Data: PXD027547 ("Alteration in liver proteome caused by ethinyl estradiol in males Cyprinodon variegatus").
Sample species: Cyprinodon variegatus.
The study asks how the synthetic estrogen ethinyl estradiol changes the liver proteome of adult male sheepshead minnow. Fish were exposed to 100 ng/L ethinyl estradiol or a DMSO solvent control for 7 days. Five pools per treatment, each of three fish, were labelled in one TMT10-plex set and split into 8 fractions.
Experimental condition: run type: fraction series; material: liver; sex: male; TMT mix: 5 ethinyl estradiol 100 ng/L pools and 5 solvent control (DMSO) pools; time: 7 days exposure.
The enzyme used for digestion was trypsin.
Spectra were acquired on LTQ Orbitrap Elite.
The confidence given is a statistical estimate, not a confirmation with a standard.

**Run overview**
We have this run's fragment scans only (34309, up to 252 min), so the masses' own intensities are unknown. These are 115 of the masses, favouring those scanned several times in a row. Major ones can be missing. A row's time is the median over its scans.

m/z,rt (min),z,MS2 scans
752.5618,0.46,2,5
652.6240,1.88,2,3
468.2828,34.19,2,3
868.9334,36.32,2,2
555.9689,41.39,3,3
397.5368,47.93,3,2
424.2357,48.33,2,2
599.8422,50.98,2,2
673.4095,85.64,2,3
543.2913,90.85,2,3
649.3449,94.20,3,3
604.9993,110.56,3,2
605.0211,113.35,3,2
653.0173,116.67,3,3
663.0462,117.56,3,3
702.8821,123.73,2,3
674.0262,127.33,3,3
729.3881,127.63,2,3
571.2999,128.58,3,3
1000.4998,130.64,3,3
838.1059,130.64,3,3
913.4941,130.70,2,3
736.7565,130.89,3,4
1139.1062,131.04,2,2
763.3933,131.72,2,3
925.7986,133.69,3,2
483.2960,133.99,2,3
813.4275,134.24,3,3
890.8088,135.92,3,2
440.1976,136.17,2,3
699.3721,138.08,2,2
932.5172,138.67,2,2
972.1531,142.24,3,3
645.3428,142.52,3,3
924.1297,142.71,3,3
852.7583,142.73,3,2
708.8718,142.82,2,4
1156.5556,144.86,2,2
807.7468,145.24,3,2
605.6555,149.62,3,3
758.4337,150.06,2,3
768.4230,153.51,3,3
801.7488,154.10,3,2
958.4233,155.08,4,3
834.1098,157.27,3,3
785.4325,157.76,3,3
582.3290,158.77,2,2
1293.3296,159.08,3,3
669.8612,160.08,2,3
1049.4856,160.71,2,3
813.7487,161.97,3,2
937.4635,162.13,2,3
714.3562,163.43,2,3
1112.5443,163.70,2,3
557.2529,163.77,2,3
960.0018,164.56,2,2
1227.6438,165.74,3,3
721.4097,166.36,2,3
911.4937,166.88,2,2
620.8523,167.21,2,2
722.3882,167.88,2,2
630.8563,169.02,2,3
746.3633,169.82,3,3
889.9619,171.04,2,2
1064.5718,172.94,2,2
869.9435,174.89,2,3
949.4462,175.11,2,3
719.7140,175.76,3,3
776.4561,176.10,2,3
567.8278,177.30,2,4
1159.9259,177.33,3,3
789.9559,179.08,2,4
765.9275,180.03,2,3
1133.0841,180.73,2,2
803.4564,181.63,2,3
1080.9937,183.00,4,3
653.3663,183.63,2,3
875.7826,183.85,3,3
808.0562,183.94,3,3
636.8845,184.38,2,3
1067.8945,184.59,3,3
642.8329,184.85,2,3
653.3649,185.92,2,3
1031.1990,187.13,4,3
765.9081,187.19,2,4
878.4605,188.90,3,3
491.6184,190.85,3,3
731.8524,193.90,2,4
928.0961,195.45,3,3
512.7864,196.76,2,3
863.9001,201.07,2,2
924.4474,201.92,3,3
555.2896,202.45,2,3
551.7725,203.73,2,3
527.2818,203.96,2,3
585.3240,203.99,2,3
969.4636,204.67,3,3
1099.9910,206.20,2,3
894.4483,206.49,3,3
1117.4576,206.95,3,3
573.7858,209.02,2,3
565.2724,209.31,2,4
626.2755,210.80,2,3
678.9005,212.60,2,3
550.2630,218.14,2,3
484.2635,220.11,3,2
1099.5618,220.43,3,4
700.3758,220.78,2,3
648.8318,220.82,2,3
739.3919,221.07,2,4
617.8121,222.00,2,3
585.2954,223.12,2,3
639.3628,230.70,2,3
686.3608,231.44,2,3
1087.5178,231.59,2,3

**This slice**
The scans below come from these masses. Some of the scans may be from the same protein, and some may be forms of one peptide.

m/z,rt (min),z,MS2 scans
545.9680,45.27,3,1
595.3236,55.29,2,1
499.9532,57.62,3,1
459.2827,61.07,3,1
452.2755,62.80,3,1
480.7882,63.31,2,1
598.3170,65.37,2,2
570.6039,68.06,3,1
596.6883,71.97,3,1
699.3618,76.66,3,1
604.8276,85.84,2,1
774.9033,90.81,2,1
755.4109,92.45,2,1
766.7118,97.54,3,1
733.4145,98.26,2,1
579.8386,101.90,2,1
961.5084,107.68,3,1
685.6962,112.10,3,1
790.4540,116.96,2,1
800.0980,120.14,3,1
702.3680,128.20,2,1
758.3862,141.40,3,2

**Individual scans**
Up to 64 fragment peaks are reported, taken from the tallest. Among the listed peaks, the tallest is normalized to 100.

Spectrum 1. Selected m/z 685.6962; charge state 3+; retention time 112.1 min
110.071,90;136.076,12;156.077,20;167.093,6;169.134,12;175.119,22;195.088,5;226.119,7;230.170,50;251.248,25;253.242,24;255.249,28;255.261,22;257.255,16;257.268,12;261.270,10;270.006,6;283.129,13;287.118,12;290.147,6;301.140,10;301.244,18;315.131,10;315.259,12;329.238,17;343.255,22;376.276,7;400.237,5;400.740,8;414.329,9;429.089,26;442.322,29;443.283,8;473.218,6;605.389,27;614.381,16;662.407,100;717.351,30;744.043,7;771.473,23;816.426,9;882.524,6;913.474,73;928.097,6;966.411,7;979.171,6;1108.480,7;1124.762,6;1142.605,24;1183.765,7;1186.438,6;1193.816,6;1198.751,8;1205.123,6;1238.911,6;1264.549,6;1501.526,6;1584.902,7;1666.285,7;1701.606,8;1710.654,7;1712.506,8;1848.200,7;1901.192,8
Interpretation: [TMT6plex]-IVYGHLDDPVGQEIDR, almost certain, 99%
Source protein: Aconitate hydratase, mitochondrial (A0A3Q2CT81)
Annotated peaks: 110.07 = immonium H; 136.08 = immonium Y; 167.09 = internal GH-CO; 175.12 = y1; 195.09 = internal GH; 230.17 = whole tag; 290.15 = y2; 315.13 = internal GQE; 315.26 = a1; 343.26 = b1; 400.24 = b5++; 414.33 = a2; 442.32 = b2; 605.39 = b3; 662.41 = b4; 717.35 = y6; 816.43 = y7; 913.47 = y8; 1142.61 = b8

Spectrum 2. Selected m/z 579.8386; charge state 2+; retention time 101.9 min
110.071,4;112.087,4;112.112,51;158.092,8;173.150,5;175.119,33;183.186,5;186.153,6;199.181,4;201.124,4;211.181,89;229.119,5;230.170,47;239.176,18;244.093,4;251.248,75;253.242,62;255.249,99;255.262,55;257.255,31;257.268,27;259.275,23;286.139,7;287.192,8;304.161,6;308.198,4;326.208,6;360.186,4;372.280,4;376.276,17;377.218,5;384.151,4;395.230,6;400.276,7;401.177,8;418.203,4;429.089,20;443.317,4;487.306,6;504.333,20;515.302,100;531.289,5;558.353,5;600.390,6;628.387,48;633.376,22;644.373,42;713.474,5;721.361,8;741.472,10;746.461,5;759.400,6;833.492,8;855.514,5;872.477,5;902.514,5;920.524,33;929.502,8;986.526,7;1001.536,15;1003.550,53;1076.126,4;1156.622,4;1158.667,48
Interpretation: [TMT6plex]-GLDLINER, almost certain, 99%
Source protein: Serine/threonine-protein phosphatase (A0A3Q2DVF5)
Annotated peaks: 112.09 = immonium R-NH3; 158.09 = y1-NH3; 175.12 = y1; 230.17 = whole tag; 287.19 = b1; 304.16 = y2; 372.28 = a2; 400.28 = b2; 401.18 = y3-NH3; 418.20 = y3; 487.31 = a3; 515.30 = b3; 531.29 = y4; 600.39 = a4; 628.39 = b4; 644.37 = y5; 713.47 = a5; 741.47 = b5; 759.40 = y6; 855.51 = b6; 872.48 = y7; 1158.67 = precursor

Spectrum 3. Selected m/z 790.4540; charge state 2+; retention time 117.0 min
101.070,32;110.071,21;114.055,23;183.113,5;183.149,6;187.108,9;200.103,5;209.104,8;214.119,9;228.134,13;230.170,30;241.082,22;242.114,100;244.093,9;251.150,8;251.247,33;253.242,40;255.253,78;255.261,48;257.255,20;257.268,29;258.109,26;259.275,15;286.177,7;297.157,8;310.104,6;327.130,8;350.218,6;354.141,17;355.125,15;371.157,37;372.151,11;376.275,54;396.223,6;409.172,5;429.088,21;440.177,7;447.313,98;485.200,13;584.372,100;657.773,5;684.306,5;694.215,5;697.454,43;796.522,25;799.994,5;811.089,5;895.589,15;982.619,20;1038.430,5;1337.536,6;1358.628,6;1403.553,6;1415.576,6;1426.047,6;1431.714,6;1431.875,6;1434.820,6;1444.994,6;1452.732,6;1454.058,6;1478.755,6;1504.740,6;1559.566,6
Interpretation: [Acetyl]-AQENLSVVLHAK[TMT6plex], almost certain, 99%
Source protein: Sorbitol dehydrogenase (A0A3Q2EBA6)
Annotated peaks: 101.07 = immonium Q; 110.07 = immonium H; 114.06 = b1; 187.11 = internal SV; 209.10 = internal HA; 214.12 = a2; 228.13 = internal NL; 230.17 = whole tag; 242.11 = b2; 244.09 = internal EN; 251.15 = internal LH; 258.11 = internal QE; 286.18 = internal SVV; 350.22 = internal VLH; 354.14 = internal QEN-H2O; 371.16 = b3; 372.15 = internal QEN; 376.28 = y1; 447.31 = y2; 485.20 = b4; 584.37 = y3; 697.45 = y4; 796.52 = y5; 895.59 = y6; 982.62 = y7

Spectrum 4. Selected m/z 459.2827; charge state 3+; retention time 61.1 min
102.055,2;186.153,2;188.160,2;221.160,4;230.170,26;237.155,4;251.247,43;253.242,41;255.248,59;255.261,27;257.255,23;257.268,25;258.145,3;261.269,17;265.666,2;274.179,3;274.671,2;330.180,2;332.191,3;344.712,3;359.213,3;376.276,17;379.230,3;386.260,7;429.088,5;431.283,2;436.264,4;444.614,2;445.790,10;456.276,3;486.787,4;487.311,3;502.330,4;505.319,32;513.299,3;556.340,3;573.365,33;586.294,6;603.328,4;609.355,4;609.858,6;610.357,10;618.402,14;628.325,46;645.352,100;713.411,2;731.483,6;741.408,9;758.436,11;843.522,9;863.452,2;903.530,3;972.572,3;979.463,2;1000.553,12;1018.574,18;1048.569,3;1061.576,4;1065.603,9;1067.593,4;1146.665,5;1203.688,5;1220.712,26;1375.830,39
Interpretation: [TMT6plex]-SRGDIIEK[TMT6plex], almost certain, 99%
Source protein: Protein disulfide-isomerase A6 (A0A3Q2C8E9)
Annotated peaks: 102.06 = immonium E; 230.17 = whole tag; 237.16 = b2++; 265.67 = b3++; 376.28 = y1; 436.26 = b6++; 456.28 = b2-NH3; 487.31 = y2-H2O; 502.33 = a3; 505.32 = y2; 513.30 = b3-NH3; 618.40 = y3; 628.33 = b4-NH3; 645.35 = b4; 731.48 = y4; 741.41 = b5-NH3; 758.44 = b5; 903.53 = y6; 1375.83 = precursor

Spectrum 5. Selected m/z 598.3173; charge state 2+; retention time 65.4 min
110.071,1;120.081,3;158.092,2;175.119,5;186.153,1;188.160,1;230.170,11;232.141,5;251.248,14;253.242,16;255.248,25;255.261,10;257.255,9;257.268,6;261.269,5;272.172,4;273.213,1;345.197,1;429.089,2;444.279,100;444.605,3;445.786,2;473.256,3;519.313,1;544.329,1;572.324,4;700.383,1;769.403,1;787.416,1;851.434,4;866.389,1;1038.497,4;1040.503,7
Interpretation: [TMT6plex]-DGAVQSFSR, highly likely, 90%
Source protein: Small ribosomal subunit protein uS5m (A0A3Q2E809)
Annotated peaks: 120.08 = immonium F; 158.09 = y1-NH3; 175.12 = y1; 230.17 = whole tag; 345.20 = b1; 473.26 = b3; 544.33 = a4; 572.32 = b4; 700.38 = b5; 769.40 = b6-H2O; 787.42 = b6; 851.43 = y8

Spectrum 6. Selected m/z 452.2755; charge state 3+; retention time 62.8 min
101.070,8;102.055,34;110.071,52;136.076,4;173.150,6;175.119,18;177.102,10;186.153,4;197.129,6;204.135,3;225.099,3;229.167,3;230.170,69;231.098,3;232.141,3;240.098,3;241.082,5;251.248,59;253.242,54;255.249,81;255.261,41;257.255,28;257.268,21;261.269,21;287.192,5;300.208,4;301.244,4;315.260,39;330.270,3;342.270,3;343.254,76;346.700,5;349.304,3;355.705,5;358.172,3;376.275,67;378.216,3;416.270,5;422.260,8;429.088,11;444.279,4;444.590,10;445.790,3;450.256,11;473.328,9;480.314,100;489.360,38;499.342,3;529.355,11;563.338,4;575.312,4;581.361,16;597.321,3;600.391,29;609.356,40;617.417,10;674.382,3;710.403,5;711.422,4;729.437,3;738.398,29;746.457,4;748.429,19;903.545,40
Interpretation: [TMT6plex]-IHEEQLK[TMT6plex], almost certain, 99%
Source protein: Eukaryotic translation initiation factor 3 subunit A (EIF3A, A0A3Q2CF84)
Annotated peaks: 101.07 = immonium Q; 102.06 = immonium E; 110.07 = immonium H; 230.17 = whole tag; 315.26 = a1; 343.25 = b1; 376.28 = y1; 480.31 = b2; 489.36 = y2; 581.36 = a3; 600.39 = y3-NH3; 609.36 = b3; 617.42 = y3; 710.40 = a4; 729.44 = y4-NH3; 738.40 = b4; 746.46 = y4

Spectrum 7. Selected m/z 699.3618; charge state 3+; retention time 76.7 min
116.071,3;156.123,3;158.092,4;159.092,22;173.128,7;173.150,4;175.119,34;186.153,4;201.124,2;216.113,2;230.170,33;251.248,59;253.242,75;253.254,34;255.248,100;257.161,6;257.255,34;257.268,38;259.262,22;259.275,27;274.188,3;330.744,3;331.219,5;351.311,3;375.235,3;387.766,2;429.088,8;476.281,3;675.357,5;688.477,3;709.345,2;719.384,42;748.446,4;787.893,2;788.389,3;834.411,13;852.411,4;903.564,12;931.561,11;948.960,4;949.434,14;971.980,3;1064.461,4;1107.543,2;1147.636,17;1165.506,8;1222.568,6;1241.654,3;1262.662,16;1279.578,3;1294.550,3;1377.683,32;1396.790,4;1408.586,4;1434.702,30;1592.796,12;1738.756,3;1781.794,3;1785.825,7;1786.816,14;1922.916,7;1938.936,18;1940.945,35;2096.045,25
Interpretation: [TMT6plex]-TK[TMT6plex]NETDDDGWTTVR, almost certain, 99%
Source protein: Eukaryotic translation initiation factor 3 subunit A (EIF3A, A0A3Q2CF84)
Annotated peaks: 158.09 = y1-NH3; 159.09 = immonium W; 175.12 = y1; 230.17 = whole tag; 257.16 = y2-NH3; 274.19 = y2; 331.22 = b1; 375.24 = y3; 476.28 = y4; 688.48 = b2; 709.35 = b9-NH3++; 719.38 = y6; 834.41 = y7; 852.41 = b11-H2O++; 903.56 = a4; 931.56 = b4; 949.43 = y8; 1064.46 = y9; 1147.64 = b6; 1165.51 = y10; 1262.66 = b7; 1294.55 = y11; 1377.68 = b8; 1408.59 = y12; 1434.70 = b9

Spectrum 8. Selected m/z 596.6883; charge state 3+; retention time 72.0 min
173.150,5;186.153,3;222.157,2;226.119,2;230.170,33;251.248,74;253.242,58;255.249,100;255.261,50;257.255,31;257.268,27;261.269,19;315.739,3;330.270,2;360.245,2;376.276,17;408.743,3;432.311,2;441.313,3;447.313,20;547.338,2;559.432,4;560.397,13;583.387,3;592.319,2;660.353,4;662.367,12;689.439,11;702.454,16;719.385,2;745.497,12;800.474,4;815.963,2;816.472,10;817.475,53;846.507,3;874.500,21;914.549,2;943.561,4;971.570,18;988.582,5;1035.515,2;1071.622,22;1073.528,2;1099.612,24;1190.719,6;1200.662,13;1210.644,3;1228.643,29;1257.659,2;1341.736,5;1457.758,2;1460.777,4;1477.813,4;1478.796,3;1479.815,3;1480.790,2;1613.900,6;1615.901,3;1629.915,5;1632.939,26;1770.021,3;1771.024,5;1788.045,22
Interpretation: [TMT6plex]-K[TMT6plex]DDGPQELAK[TMT6plex], almost certain, 99%
Source protein: Sorbitol dehydrogenase (A0A3Q2EBA6)
Annotated peaks: 230.17 = whole tag; 376.28 = y1; 447.31 = y2; 559.43 = a1; 560.40 = y3; 592.32 = y9-H2O++; 662.37 = b8-H2O++; 689.44 = y4; 702.45 = b2; 800.47 = y5-NH3; 817.48 = b3; 846.51 = a4; 874.50 = b4; 914.55 = y6; 1071.62 = a6; 1099.61 = b6; 1200.66 = a7; 1210.64 = b7-H2O; 1228.64 = b7; 1341.74 = b8; 1788.05 = precursor

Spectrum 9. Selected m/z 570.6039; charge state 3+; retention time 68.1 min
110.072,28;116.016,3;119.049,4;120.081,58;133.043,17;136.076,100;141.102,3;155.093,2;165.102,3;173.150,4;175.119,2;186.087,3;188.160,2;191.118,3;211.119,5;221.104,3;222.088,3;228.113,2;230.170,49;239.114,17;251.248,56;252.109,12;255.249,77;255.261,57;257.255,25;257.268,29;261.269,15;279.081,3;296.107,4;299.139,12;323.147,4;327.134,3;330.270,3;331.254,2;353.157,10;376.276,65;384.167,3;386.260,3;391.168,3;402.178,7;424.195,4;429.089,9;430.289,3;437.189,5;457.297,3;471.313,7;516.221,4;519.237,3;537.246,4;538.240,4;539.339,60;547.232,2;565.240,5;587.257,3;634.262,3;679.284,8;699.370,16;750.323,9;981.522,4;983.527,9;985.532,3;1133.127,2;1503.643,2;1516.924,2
Interpretation: YYTHNANFC[Carbamidomethyl]YK[TMT6plex], almost certain, 99%
Source protein: Sorbitol dehydrogenase (A0A3Q2EBA6)
Annotated peaks: 110.07 = immonium H; 120.08 = immonium F; 133.04 = immonium C(cam); 136.08 = immonium Y; 186.09 = internal NA; 211.12 = internal TH-CO; 221.10 = internal TH-H2O; 230.17 = whole tag; 239.11 = internal TH; 252.11 = internal HN; 299.14 = a2; 323.15 = internal HNA; 327.13 = b2; 353.16 = internal THN; 376.28 = y1; 384.17 = internal YTH-H2O; 402.18 = internal YTH; 424.20 = internal THNA; 437.19 = internal HNAN; 516.22 = internal YTHN; 537.25 = a4; 539.34 = y2; 547.23 = b4-H2O; 565.24 = b4; 679.28 = b5; 699.37 = y3; 750.32 = b6

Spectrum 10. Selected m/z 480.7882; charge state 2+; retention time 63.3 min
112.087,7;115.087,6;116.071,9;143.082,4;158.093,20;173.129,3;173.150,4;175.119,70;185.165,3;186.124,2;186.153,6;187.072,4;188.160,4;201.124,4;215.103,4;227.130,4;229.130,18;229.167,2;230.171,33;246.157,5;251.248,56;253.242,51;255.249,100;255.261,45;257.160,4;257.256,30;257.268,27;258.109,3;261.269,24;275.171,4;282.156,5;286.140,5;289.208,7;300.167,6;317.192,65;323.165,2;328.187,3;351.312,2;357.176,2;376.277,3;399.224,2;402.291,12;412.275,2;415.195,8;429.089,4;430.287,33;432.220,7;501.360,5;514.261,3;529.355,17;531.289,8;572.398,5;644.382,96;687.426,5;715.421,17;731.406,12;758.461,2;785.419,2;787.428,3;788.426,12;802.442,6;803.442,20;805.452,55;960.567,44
Interpretation: [TMT6plex]-SIVDAAR, almost certain, 98%
Source protein: Eukaryotic translation initiation factor 3 subunit A (EIF3A, A0A3Q2CF84)
Annotated peaks: 112.09 = immonium R-NH3; 158.09 = y1-NH3; 175.12 = y1; 229.13 = y2-NH3; 230.17 = whole tag; 246.16 = y2; 258.11 = internal DAA; 286.14 = internal VDA; 289.21 = a1; 300.17 = y3-NH3; 317.19 = y3; 328.19 = internal IVD; 357.18 = internal VDAA; 399.22 = internal IVDA; 402.29 = a2; 412.28 = b2-H2O; 415.20 = y4-NH3; 430.29 = b2; 432.22 = y4; 501.36 = a3; 514.26 = y5-NH3; 529.36 = b3; 531.29 = y5; 644.38 = b4; 687.43 = a5; 715.42 = b5; 960.57 = precursor

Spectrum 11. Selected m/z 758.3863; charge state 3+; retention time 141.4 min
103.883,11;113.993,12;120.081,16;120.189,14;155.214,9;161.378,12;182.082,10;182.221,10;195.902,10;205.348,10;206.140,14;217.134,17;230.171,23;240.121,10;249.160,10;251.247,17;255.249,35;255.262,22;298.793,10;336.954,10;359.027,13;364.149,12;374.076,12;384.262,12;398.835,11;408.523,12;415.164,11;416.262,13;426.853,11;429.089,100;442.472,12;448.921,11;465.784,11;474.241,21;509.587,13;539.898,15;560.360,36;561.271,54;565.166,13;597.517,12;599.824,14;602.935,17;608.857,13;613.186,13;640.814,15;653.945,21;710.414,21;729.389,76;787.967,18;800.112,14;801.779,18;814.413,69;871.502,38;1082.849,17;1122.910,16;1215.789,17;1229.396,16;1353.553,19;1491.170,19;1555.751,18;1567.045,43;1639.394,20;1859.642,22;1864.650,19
Interpretation: [TMT6plex]-EDSPVGPFLQNMPSEQIR, highly likely, 90%
Source protein: Eukaryotic translation initiation factor 3 subunit A (EIF3A, A0A3Q2CF84)
Annotated peaks: 120.08 = immonium F; 230.17 = whole tag; 416.26 = y3; 474.24 = b2; 561.27 = b3; 729.39 = y6; 814.41 = b6

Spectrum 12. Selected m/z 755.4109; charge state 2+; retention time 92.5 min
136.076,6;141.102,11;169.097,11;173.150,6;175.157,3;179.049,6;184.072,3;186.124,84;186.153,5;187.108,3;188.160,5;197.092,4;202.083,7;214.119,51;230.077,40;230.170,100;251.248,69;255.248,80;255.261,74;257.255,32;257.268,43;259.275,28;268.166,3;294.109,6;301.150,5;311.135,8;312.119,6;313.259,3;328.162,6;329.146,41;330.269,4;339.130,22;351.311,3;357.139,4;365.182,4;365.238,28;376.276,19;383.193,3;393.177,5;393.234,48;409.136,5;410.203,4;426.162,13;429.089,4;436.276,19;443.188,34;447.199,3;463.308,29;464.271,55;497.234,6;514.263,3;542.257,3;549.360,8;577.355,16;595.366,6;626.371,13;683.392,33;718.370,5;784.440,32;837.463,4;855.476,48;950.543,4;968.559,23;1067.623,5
Interpretation: NVNDVIATGYSK[TMT6plex], almost certain, 99%
Source protein: Large ribosomal subunit protein P2 (A0A3Q2FYG6)
Annotated peaks: 136.08 = immonium Y; 186.12 = a2; 197.09 = b2-NH3; 214.12 = b2; 230.17 = whole tag; 311.14 = b3-NH3; 328.16 = b3; 329.15 = internal VND; 376.28 = y1; 393.18 = internal ATGY; 426.16 = b4-NH3; 443.19 = b4; 463.31 = y2; 514.26 = a5; 542.26 = b5; 626.37 = y3; 683.39 = y4; 784.44 = y5; 837.46 = y6-H2O; 855.48 = y6; 950.54 = y7-H2O; 968.56 = y7; 1067.62 = y8

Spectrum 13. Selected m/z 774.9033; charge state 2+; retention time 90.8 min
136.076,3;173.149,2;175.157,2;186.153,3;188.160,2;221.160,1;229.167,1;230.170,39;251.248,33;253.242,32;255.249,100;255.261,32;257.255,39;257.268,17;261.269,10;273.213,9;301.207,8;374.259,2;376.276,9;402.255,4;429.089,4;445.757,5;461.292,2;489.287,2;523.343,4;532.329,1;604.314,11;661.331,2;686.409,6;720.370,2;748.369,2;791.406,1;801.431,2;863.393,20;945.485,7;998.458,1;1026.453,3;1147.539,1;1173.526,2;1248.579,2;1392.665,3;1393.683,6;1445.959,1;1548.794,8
Interpretation: [TMT6plex]-ATSDGSDYFK[TMT6plex], almost certain, 99%
Source protein: Transmembrane protein 254 (A0A3Q2DRS1)
Annotated peaks: 136.08 = immonium Y; 230.17 = whole tag; 273.21 = a1; 301.21 = b1; 374.26 = a2; 376.28 = y1; 402.26 = b2; 461.29 = a3; 489.29 = b3; 523.34 = y2; 604.31 = b4; 661.33 = b5; 686.41 = y3; 720.37 = a6; 748.37 = b6; 801.43 = y4; 863.39 = b7; 945.49 = y6; 998.46 = a8; 1026.45 = b8; 1147.54 = y8; 1173.53 = b9; 1248.58 = y9; 1548.79 = precursor

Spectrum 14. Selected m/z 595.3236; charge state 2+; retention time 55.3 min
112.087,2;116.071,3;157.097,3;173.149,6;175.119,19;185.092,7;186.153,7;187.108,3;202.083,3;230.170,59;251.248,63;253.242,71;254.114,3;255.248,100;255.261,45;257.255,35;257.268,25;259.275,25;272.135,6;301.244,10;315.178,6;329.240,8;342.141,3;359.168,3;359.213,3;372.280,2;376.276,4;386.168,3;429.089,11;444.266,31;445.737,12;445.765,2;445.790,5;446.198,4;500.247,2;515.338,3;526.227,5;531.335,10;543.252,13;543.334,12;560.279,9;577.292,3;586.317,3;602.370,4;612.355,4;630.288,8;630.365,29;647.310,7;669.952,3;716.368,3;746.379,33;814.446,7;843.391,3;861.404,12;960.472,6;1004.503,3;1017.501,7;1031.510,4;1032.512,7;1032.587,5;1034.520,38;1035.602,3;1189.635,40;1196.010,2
Interpretation: [TMT6plex]-VDVSPSSNR, almost certain, 99%
Source protein: Aconitate hydratase, mitochondrial (A0A3Q2CT81)
Annotated peaks: 112.09 = immonium R-NH3; 175.12 = y1; 230.17 = whole tag; 272.14 = y2-NH3; 301.24 = a1; 329.24 = b1; 359.17 = y3-NH3; 386.17 = internal PSSN; 444.27 = b2; 446.20 = y4-NH3; 515.34 = a3; 543.25 = y5-NH3; 543.33 = b3; 560.28 = y5; 586.32 = precursor-H2O++; 602.37 = a4; 612.36 = b4-H2O; 630.29 = y6-NH3; 630.37 = b4; 647.31 = y6; 746.38 = y7; 814.45 = b6; 843.39 = y8-H2O; 861.40 = y8; 1189.64 = precursor

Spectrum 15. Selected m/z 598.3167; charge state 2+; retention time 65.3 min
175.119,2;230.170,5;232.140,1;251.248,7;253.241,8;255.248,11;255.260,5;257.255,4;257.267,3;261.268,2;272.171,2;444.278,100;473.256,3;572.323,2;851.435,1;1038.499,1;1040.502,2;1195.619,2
The same precursor as scan 5 and at about the same time. The peaks in common include scan 5's b3, b4, y1 and y8.
Interpretation: [TMT6plex]-DGAVQSFSR, highly likely, 90%
Source protein: Small ribosomal subunit protein uS5m (A0A3Q2E809)
Annotated peaks: 175.12 = y1; 230.17 = whole tag; 473.26 = b3; 572.32 = b4; 851.44 = y8; 1195.62 = precursor

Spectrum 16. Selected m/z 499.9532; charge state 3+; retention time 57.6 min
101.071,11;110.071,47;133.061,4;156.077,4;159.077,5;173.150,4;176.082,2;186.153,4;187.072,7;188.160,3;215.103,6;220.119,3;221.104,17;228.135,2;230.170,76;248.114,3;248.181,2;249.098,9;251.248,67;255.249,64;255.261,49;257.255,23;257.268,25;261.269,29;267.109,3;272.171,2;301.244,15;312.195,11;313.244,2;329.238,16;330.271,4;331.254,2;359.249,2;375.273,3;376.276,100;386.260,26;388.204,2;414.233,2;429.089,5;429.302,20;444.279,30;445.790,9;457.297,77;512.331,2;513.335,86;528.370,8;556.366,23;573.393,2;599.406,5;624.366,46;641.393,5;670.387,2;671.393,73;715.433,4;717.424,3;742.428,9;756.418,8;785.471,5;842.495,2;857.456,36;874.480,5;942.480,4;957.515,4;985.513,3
Interpretation: [TMT6plex]-VGAVDADQHK[TMT6plex], almost certain, 99%
Source protein: Protein disulfide-isomerase A6 (A0A3Q2C8E9)
Annotated peaks: 101.07 = immonium Q; 110.07 = immonium H; 159.08 = internal DA-CO; 187.07 = internal DA; 215.10 = internal VD; 228.14 = internal GAV; 230.17 = whole tag; 301.24 = a1; 329.24 = b1; 359.25 = y1-NH3; 376.28 = y1; 386.26 = b2; 414.23 = y5++; 429.30 = a3; 457.30 = b3; 513.34 = y2; 528.37 = a4; 556.37 = b4; 624.37 = y3-NH3; 641.39 = y3; 671.39 = b5; 742.43 = b6; 756.42 = y4; 857.46 = b7; 942.48 = y6; 957.52 = a8; 985.51 = b8

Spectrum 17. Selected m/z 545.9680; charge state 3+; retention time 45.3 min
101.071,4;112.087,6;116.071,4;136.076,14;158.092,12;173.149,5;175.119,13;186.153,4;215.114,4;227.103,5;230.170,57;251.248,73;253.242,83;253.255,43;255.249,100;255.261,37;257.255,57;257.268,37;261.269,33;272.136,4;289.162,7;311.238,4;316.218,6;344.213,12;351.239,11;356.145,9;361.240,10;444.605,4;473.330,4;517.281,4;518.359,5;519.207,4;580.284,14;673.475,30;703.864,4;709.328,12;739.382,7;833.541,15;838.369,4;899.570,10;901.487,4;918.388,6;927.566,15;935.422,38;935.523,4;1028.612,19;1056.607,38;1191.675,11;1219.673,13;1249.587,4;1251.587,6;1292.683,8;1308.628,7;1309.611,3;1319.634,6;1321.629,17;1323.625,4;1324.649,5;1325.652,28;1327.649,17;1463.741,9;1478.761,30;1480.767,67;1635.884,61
Interpretation: [TMT6plex]-NK[TMT6plex]PEEYQGGR, almost certain, 99%
Source protein: Protein disulfide-isomerase A6 (A0A3Q2C8E9)
Annotated peaks: 101.07 = immonium Q; 112.09 = immonium R-NH3; 136.08 = immonium Y; 158.09 = y1-NH3; 175.12 = y1; 215.11 = y2-NH3; 230.17 = whole tag; 272.14 = y3-NH3; 289.16 = y3; 316.22 = a1; 344.21 = b1; 351.24 = b2++; 356.15 = internal PEE; 519.21 = internal PEEY; 580.28 = y5; 673.48 = a2; 709.33 = y6; 838.37 = y7; 899.57 = a4; 918.39 = y8-NH3; 927.57 = b4; 935.42 = y8; 1028.61 = a5; 1056.61 = b5; 1191.68 = a6; 1219.67 = b6; 1292.68 = y9; 1635.88 = precursor

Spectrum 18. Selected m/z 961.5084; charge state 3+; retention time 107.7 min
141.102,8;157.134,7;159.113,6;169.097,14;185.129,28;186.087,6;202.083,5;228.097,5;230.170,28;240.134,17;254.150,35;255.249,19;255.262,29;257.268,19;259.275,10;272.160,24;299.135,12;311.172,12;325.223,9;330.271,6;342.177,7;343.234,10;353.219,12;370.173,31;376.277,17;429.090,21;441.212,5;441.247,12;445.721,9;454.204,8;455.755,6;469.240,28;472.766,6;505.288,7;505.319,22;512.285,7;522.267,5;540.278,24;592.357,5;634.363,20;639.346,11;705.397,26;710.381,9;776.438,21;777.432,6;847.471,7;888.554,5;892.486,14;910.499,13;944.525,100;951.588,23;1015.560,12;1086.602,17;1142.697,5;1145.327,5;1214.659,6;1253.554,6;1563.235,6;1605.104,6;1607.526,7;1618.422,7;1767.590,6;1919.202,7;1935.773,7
Interpretation: LASVPSGGAVAVASSAAAGSGGAAAPAAAEEK[TMT6plex], highly likely, 90%
Source protein: Large ribosomal subunit protein P2 (A0A3Q2FYG6)
Annotated peaks: 141.10 = internal AP-CO; 157.13 = a2; 169.10 = internal AP; 185.13 = b2; 186.09 = internal GGA; 202.08 = internal SGG; 230.17 = whole tag; 240.13 = internal AAP; 254.15 = b3-H2O; 272.16 = b3; 299.14 = internal PSGG; 311.17 = internal AAAP; 353.22 = b4-H2O; 370.17 = internal PSGGA; 376.28 = y1; 469.24 = internal PSGGAV; 472.77 = y7++; 505.32 = y2; 634.36 = y3; 705.40 = y4; 776.44 = y5; 847.47 = y6; 892.49 = b11-H2O; 910.50 = b11; 944.53 = y7; 1015.56 = y8; 1086.60 = y9; 1214.66 = y11

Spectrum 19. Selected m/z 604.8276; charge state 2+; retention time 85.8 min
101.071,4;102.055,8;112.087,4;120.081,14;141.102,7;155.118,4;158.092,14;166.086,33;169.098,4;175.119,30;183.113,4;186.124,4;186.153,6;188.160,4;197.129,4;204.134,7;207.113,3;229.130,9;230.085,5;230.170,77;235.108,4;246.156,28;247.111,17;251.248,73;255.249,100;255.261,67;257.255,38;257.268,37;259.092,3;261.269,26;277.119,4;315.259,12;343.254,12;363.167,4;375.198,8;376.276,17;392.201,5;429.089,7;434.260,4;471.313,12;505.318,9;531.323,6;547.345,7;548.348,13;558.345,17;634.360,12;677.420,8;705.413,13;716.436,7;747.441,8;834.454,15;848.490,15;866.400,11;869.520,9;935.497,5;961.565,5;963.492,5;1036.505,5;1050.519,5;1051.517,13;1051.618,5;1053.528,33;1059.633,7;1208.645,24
Interpretation: [TMT6plex]-IQSFEEAR, almost certain, 99%
Source protein: Serine/threonine-protein phosphatase (A0A3Q2DVF5)
Annotated peaks: 101.07 = immonium Q; 102.06 = immonium E; 112.09 = immonium R-NH3; 120.08 = immonium F; 158.09 = y1-NH3; 175.12 = y1; 229.13 = y2-NH3; 230.17 = whole tag; 246.16 = y2; 315.26 = a1; 343.25 = b1; 363.17 = internal QSF; 375.20 = y3; 471.31 = b2; 558.35 = b3; 677.42 = a4; 705.41 = b4; 834.45 = b5; 866.40 = y7; 935.50 = a6; 963.49 = b6; 1208.65 = precursor

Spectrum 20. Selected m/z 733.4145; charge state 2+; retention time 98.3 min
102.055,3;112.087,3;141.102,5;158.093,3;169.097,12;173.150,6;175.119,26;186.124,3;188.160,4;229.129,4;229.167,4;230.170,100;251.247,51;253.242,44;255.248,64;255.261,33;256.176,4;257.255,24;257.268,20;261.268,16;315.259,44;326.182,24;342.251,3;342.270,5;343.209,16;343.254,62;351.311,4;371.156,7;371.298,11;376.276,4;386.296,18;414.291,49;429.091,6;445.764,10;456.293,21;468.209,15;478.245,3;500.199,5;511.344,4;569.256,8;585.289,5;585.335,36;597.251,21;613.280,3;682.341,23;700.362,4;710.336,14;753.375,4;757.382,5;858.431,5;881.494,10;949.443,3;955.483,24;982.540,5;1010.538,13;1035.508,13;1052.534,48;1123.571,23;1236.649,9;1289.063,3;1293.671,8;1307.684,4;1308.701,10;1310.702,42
Interpretation: [TMT6plex]-LAPPTGDELPAR, almost certain, 99%
Source protein: Aconitate hydratase, mitochondrial (A0A3Q2CT81)
Annotated peaks: 102.06 = immonium E; 112.09 = immonium R-NH3; 141.10 = internal AP-CO; 158.09 = y1-NH3; 169.10 = internal AP; 175.12 = y1; 229.13 = y2-NH3; 230.17 = whole tag; 315.26 = a1; 326.18 = y3-NH3; 343.21 = y3; 343.25 = b1; 371.16 = internal PTGD; 386.30 = a2; 414.29 = b2; 456.29 = y4; 468.21 = internal PPTGD; 478.25 = y9++; 500.20 = internal PTGDE; 511.34 = b3; 585.34 = y5; 597.25 = internal PPTGDE; 613.28 = internal PTGDEL; 700.36 = y6; 757.38 = y7; 858.43 = y8; 881.49 = b7; 955.48 = y9; 982.54 = a8; 1010.54 = b8; 1035.51 = y10-NH3; 1052.53 = y10; 1123.57 = y11

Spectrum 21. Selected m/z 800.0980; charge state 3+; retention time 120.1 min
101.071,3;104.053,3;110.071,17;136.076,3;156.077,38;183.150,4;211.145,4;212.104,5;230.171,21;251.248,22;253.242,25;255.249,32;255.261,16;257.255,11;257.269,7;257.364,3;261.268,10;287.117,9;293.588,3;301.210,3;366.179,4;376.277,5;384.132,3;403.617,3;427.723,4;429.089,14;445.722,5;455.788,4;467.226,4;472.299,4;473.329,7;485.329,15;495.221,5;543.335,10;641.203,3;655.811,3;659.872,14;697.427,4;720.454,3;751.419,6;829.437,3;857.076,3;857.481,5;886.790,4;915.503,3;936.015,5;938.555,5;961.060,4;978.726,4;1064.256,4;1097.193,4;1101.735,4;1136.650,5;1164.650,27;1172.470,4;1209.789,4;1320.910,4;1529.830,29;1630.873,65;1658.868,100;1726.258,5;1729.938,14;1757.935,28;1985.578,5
Interpretation: [TMT6plex]-LENRPVPEPGPNEVLLQMH, almost certain, 99%
Source protein: Sorbitol dehydrogenase (A0A3Q2EBA6)
Annotated peaks: 101.07 = immonium Q; 104.05 = immonium M; 110.07 = immonium H; 156.08 = y1; 230.17 = whole tag; 287.12 = y2; 366.18 = internal PGPN; 472.30 = b2; 495.22 = internal PGPNE; 659.87 = b10++; 936.02 = b15++; 938.56 = b6; 1164.65 = b8; 1529.83 = b12; 1630.87 = a13; 1658.87 = b13; 1729.94 = a14; 1757.94 = b14

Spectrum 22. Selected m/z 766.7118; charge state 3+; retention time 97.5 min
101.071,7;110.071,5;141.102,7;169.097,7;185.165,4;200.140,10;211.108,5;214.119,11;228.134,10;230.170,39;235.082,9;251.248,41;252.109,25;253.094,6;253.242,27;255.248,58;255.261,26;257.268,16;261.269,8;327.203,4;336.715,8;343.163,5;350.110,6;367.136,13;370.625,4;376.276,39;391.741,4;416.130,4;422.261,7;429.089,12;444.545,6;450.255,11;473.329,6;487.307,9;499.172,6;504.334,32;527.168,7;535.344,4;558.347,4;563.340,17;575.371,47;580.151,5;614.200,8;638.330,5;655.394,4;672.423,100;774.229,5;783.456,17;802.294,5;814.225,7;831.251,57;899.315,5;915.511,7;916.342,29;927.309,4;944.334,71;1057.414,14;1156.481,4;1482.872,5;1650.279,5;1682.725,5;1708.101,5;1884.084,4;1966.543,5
Interpretation: NHDC[Carbamidomethyl]SC[Carbamidomethyl]GLIVNLDQPAQK[TMT6plex], almost certain, 99%
Source protein: Fatty-acid amide hydrolase 1 (A0A3Q2CBK4)
Annotated peaks: 101.07 = immonium Q; 110.07 = immonium H; 141.10 = internal PA-CO; 169.10 = internal PA; 200.14 = internal NL-CO; 214.12 = internal VN; 228.13 = internal NL; 230.17 = whole tag; 235.08 = b2-NH3; 252.11 = b2; 253.09 = internal HD; 327.20 = internal IVN; 336.72 = y4++; 343.16 = internal NLD; 350.11 = b3-NH3; 367.14 = b3; 376.28 = y1; 416.13 = b7++; 487.31 = y2-NH3; 499.17 = a4; 504.33 = y2; 527.17 = b4; 558.35 = y3-NH3; 575.37 = y3; 614.20 = b5; 655.39 = y4-NH3; 672.42 = y4; 774.23 = b6; 783.46 = y5-NH3; 814.23 = b7-NH3; 831.25 = b7; 915.51 = y6; 916.34 = a8; 927.31 = b8-NH3; 944.33 = b8; 1057.41 = b9; 1156.48 = b10

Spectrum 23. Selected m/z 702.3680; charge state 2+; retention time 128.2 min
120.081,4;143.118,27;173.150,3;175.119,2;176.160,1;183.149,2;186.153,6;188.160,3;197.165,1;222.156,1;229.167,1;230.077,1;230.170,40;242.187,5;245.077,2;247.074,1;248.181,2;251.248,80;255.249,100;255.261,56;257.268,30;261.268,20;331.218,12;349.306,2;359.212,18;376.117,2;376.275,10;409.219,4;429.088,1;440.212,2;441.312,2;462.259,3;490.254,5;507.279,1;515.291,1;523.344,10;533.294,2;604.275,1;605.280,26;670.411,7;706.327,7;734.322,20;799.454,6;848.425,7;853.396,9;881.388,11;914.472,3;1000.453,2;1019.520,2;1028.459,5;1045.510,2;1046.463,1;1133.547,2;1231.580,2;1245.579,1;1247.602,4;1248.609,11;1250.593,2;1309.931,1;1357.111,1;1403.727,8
Interpretation: [TMT6plex]-EMDEFFK[TMT6plex], almost certain, 99%
Source protein: Sorbitol dehydrogenase (A0A3Q2EBA6)
Annotated peaks: 120.08 = immonium F; 230.17 = whole tag; 331.22 = a1; 359.21 = b1; 376.12 = internal MDE; 376.28 = y1; 462.26 = a2; 490.25 = b2; 523.34 = y2; 605.28 = b3; 670.41 = y3; 706.33 = a4; 734.32 = b4; 799.45 = y4; 853.40 = a5; 881.39 = b5; 1028.46 = b6; 1403.73 = precursor

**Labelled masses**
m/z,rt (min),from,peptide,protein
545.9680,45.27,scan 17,[TMT6plex]-NK[TMT6plex]PEEYQGGR,Protein disulfide-isomerase A6 (A0A3Q2C8E9)
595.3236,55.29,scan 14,[TMT6plex]-VDVSPSSNR,"Aconitate hydratase, mitochondrial (A0A3Q2CT81)"
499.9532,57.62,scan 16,[TMT6plex]-VGAVDADQHK[TMT6plex],Protein disulfide-isomerase A6 (A0A3Q2C8E9)
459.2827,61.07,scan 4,[TMT6plex]-SRGDIIEK[TMT6plex],Protein disulfide-isomerase A6 (A0A3Q2C8E9)
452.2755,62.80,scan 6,[TMT6plex]-IHEEQLK[TMT6plex],EIF3A
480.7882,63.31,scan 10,[TMT6plex]-SIVDAAR,EIF3A
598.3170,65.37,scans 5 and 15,[TMT6plex]-DGAVQSFSR,Small ribosomal subunit protein uS5m (A0A3Q2E809)
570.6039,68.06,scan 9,YYTHNANFC[Carbamidomethyl]YK[TMT6plex],Sorbitol dehydrogenase (A0A3Q2EBA6)
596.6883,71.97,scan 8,[TMT6plex]-K[TMT6plex]DDGPQELAK[TMT6plex],Sorbitol dehydrogenase (A0A3Q2EBA6)
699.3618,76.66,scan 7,[TMT6plex]-TK[TMT6plex]NETDDDGWTTVR,EIF3A
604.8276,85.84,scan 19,[TMT6plex]-IQSFEEAR,Serine/threonine-protein phosphatase (A0A3Q2DVF5)
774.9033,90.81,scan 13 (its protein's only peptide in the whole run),[TMT6plex]-ATSDGSDYFK[TMT6plex],Transmembrane protein 254 (A0A3Q2DRS1) (rests on one peptide)
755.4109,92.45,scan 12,NVNDVIATGYSK[TMT6plex],Large ribosomal subunit protein P2 (A0A3Q2FYG6)
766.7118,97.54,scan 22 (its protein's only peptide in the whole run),NHDC[Carbamidomethyl]SC[Carbamidomethyl]GLIVNLDQPAQK[TMT6plex],Fatty-acid amide hydrolase 1 (A0A3Q2CBK4) (rests on one peptide)
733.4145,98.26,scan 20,[TMT6plex]-LAPPTGDELPAR,"Aconitate hydratase, mitochondrial (A0A3Q2CT81)"
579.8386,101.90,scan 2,[TMT6plex]-GLDLINER,Serine/threonine-protein phosphatase (A0A3Q2DVF5)
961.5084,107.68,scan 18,LASVPSGGAVAVASSAAAGSGGAAAPAAAEEK[TMT6plex],Large ribosomal subunit protein P2 (A0A3Q2FYG6)
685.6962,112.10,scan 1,[TMT6plex]-IVYGHLDDPVGQEIDR,"Aconitate hydratase, mitochondrial (A0A3Q2CT81)"
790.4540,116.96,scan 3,[Acetyl]-AQENLSVVLHAK[TMT6plex],Sorbitol dehydrogenase (A0A3Q2EBA6)
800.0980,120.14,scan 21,[TMT6plex]-LENRPVPEPGPNEVLLQMH,Sorbitol dehydrogenase (A0A3Q2EBA6)
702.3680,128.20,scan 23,[TMT6plex]-EMDEFFK[TMT6plex],Sorbitol dehydrogenase (A0A3Q2EBA6)
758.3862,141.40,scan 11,[TMT6plex]-EDSPVGPFLQNMPSEQIR,EIF3A

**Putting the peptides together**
- Scans 1, 14 and 20: 3 peptides of Aconitate hydratase, mitochondrial (A0A3Q2CT81). These scans cover residues 71-86, 526-537 and 558-566 of its 781 residues.
- Scans 2 and 19: 2 peptides of Serine/threonine-protein phosphatase (A0A3Q2DVF5). These scans cover residues 467-482 of its 518 residues.
- Scans 3, 8, 9, 21 and 23: 5 peptides of Sorbitol dehydrogenase (A0A3Q2EBA6). These scans cover residues 2-13, 18-36, 97-103, 128-138 and 222-231 of its 354 residues.
- Scans 4, 16 and 17: 3 peptides of Protein disulfide-isomerase A6 (A0A3Q2C8E9). These scans cover residues 78-87, 109-118 and 256-263 of its 440 residues.
- Scans 6, 7, 10 and 11: 4 peptides of Eukaryotic translation initiation factor 3 subunit A (EIF3A, A0A3Q2CF84). These scans cover residues 470-476, 503-520, 813-819 and 1187-1200 of its 1201 residues.
- Scans 12 and 18: 2 peptides of Large ribosomal subunit protein P2 (A0A3Q2FYG6). These scans cover residues 50-93 of its 114 residues.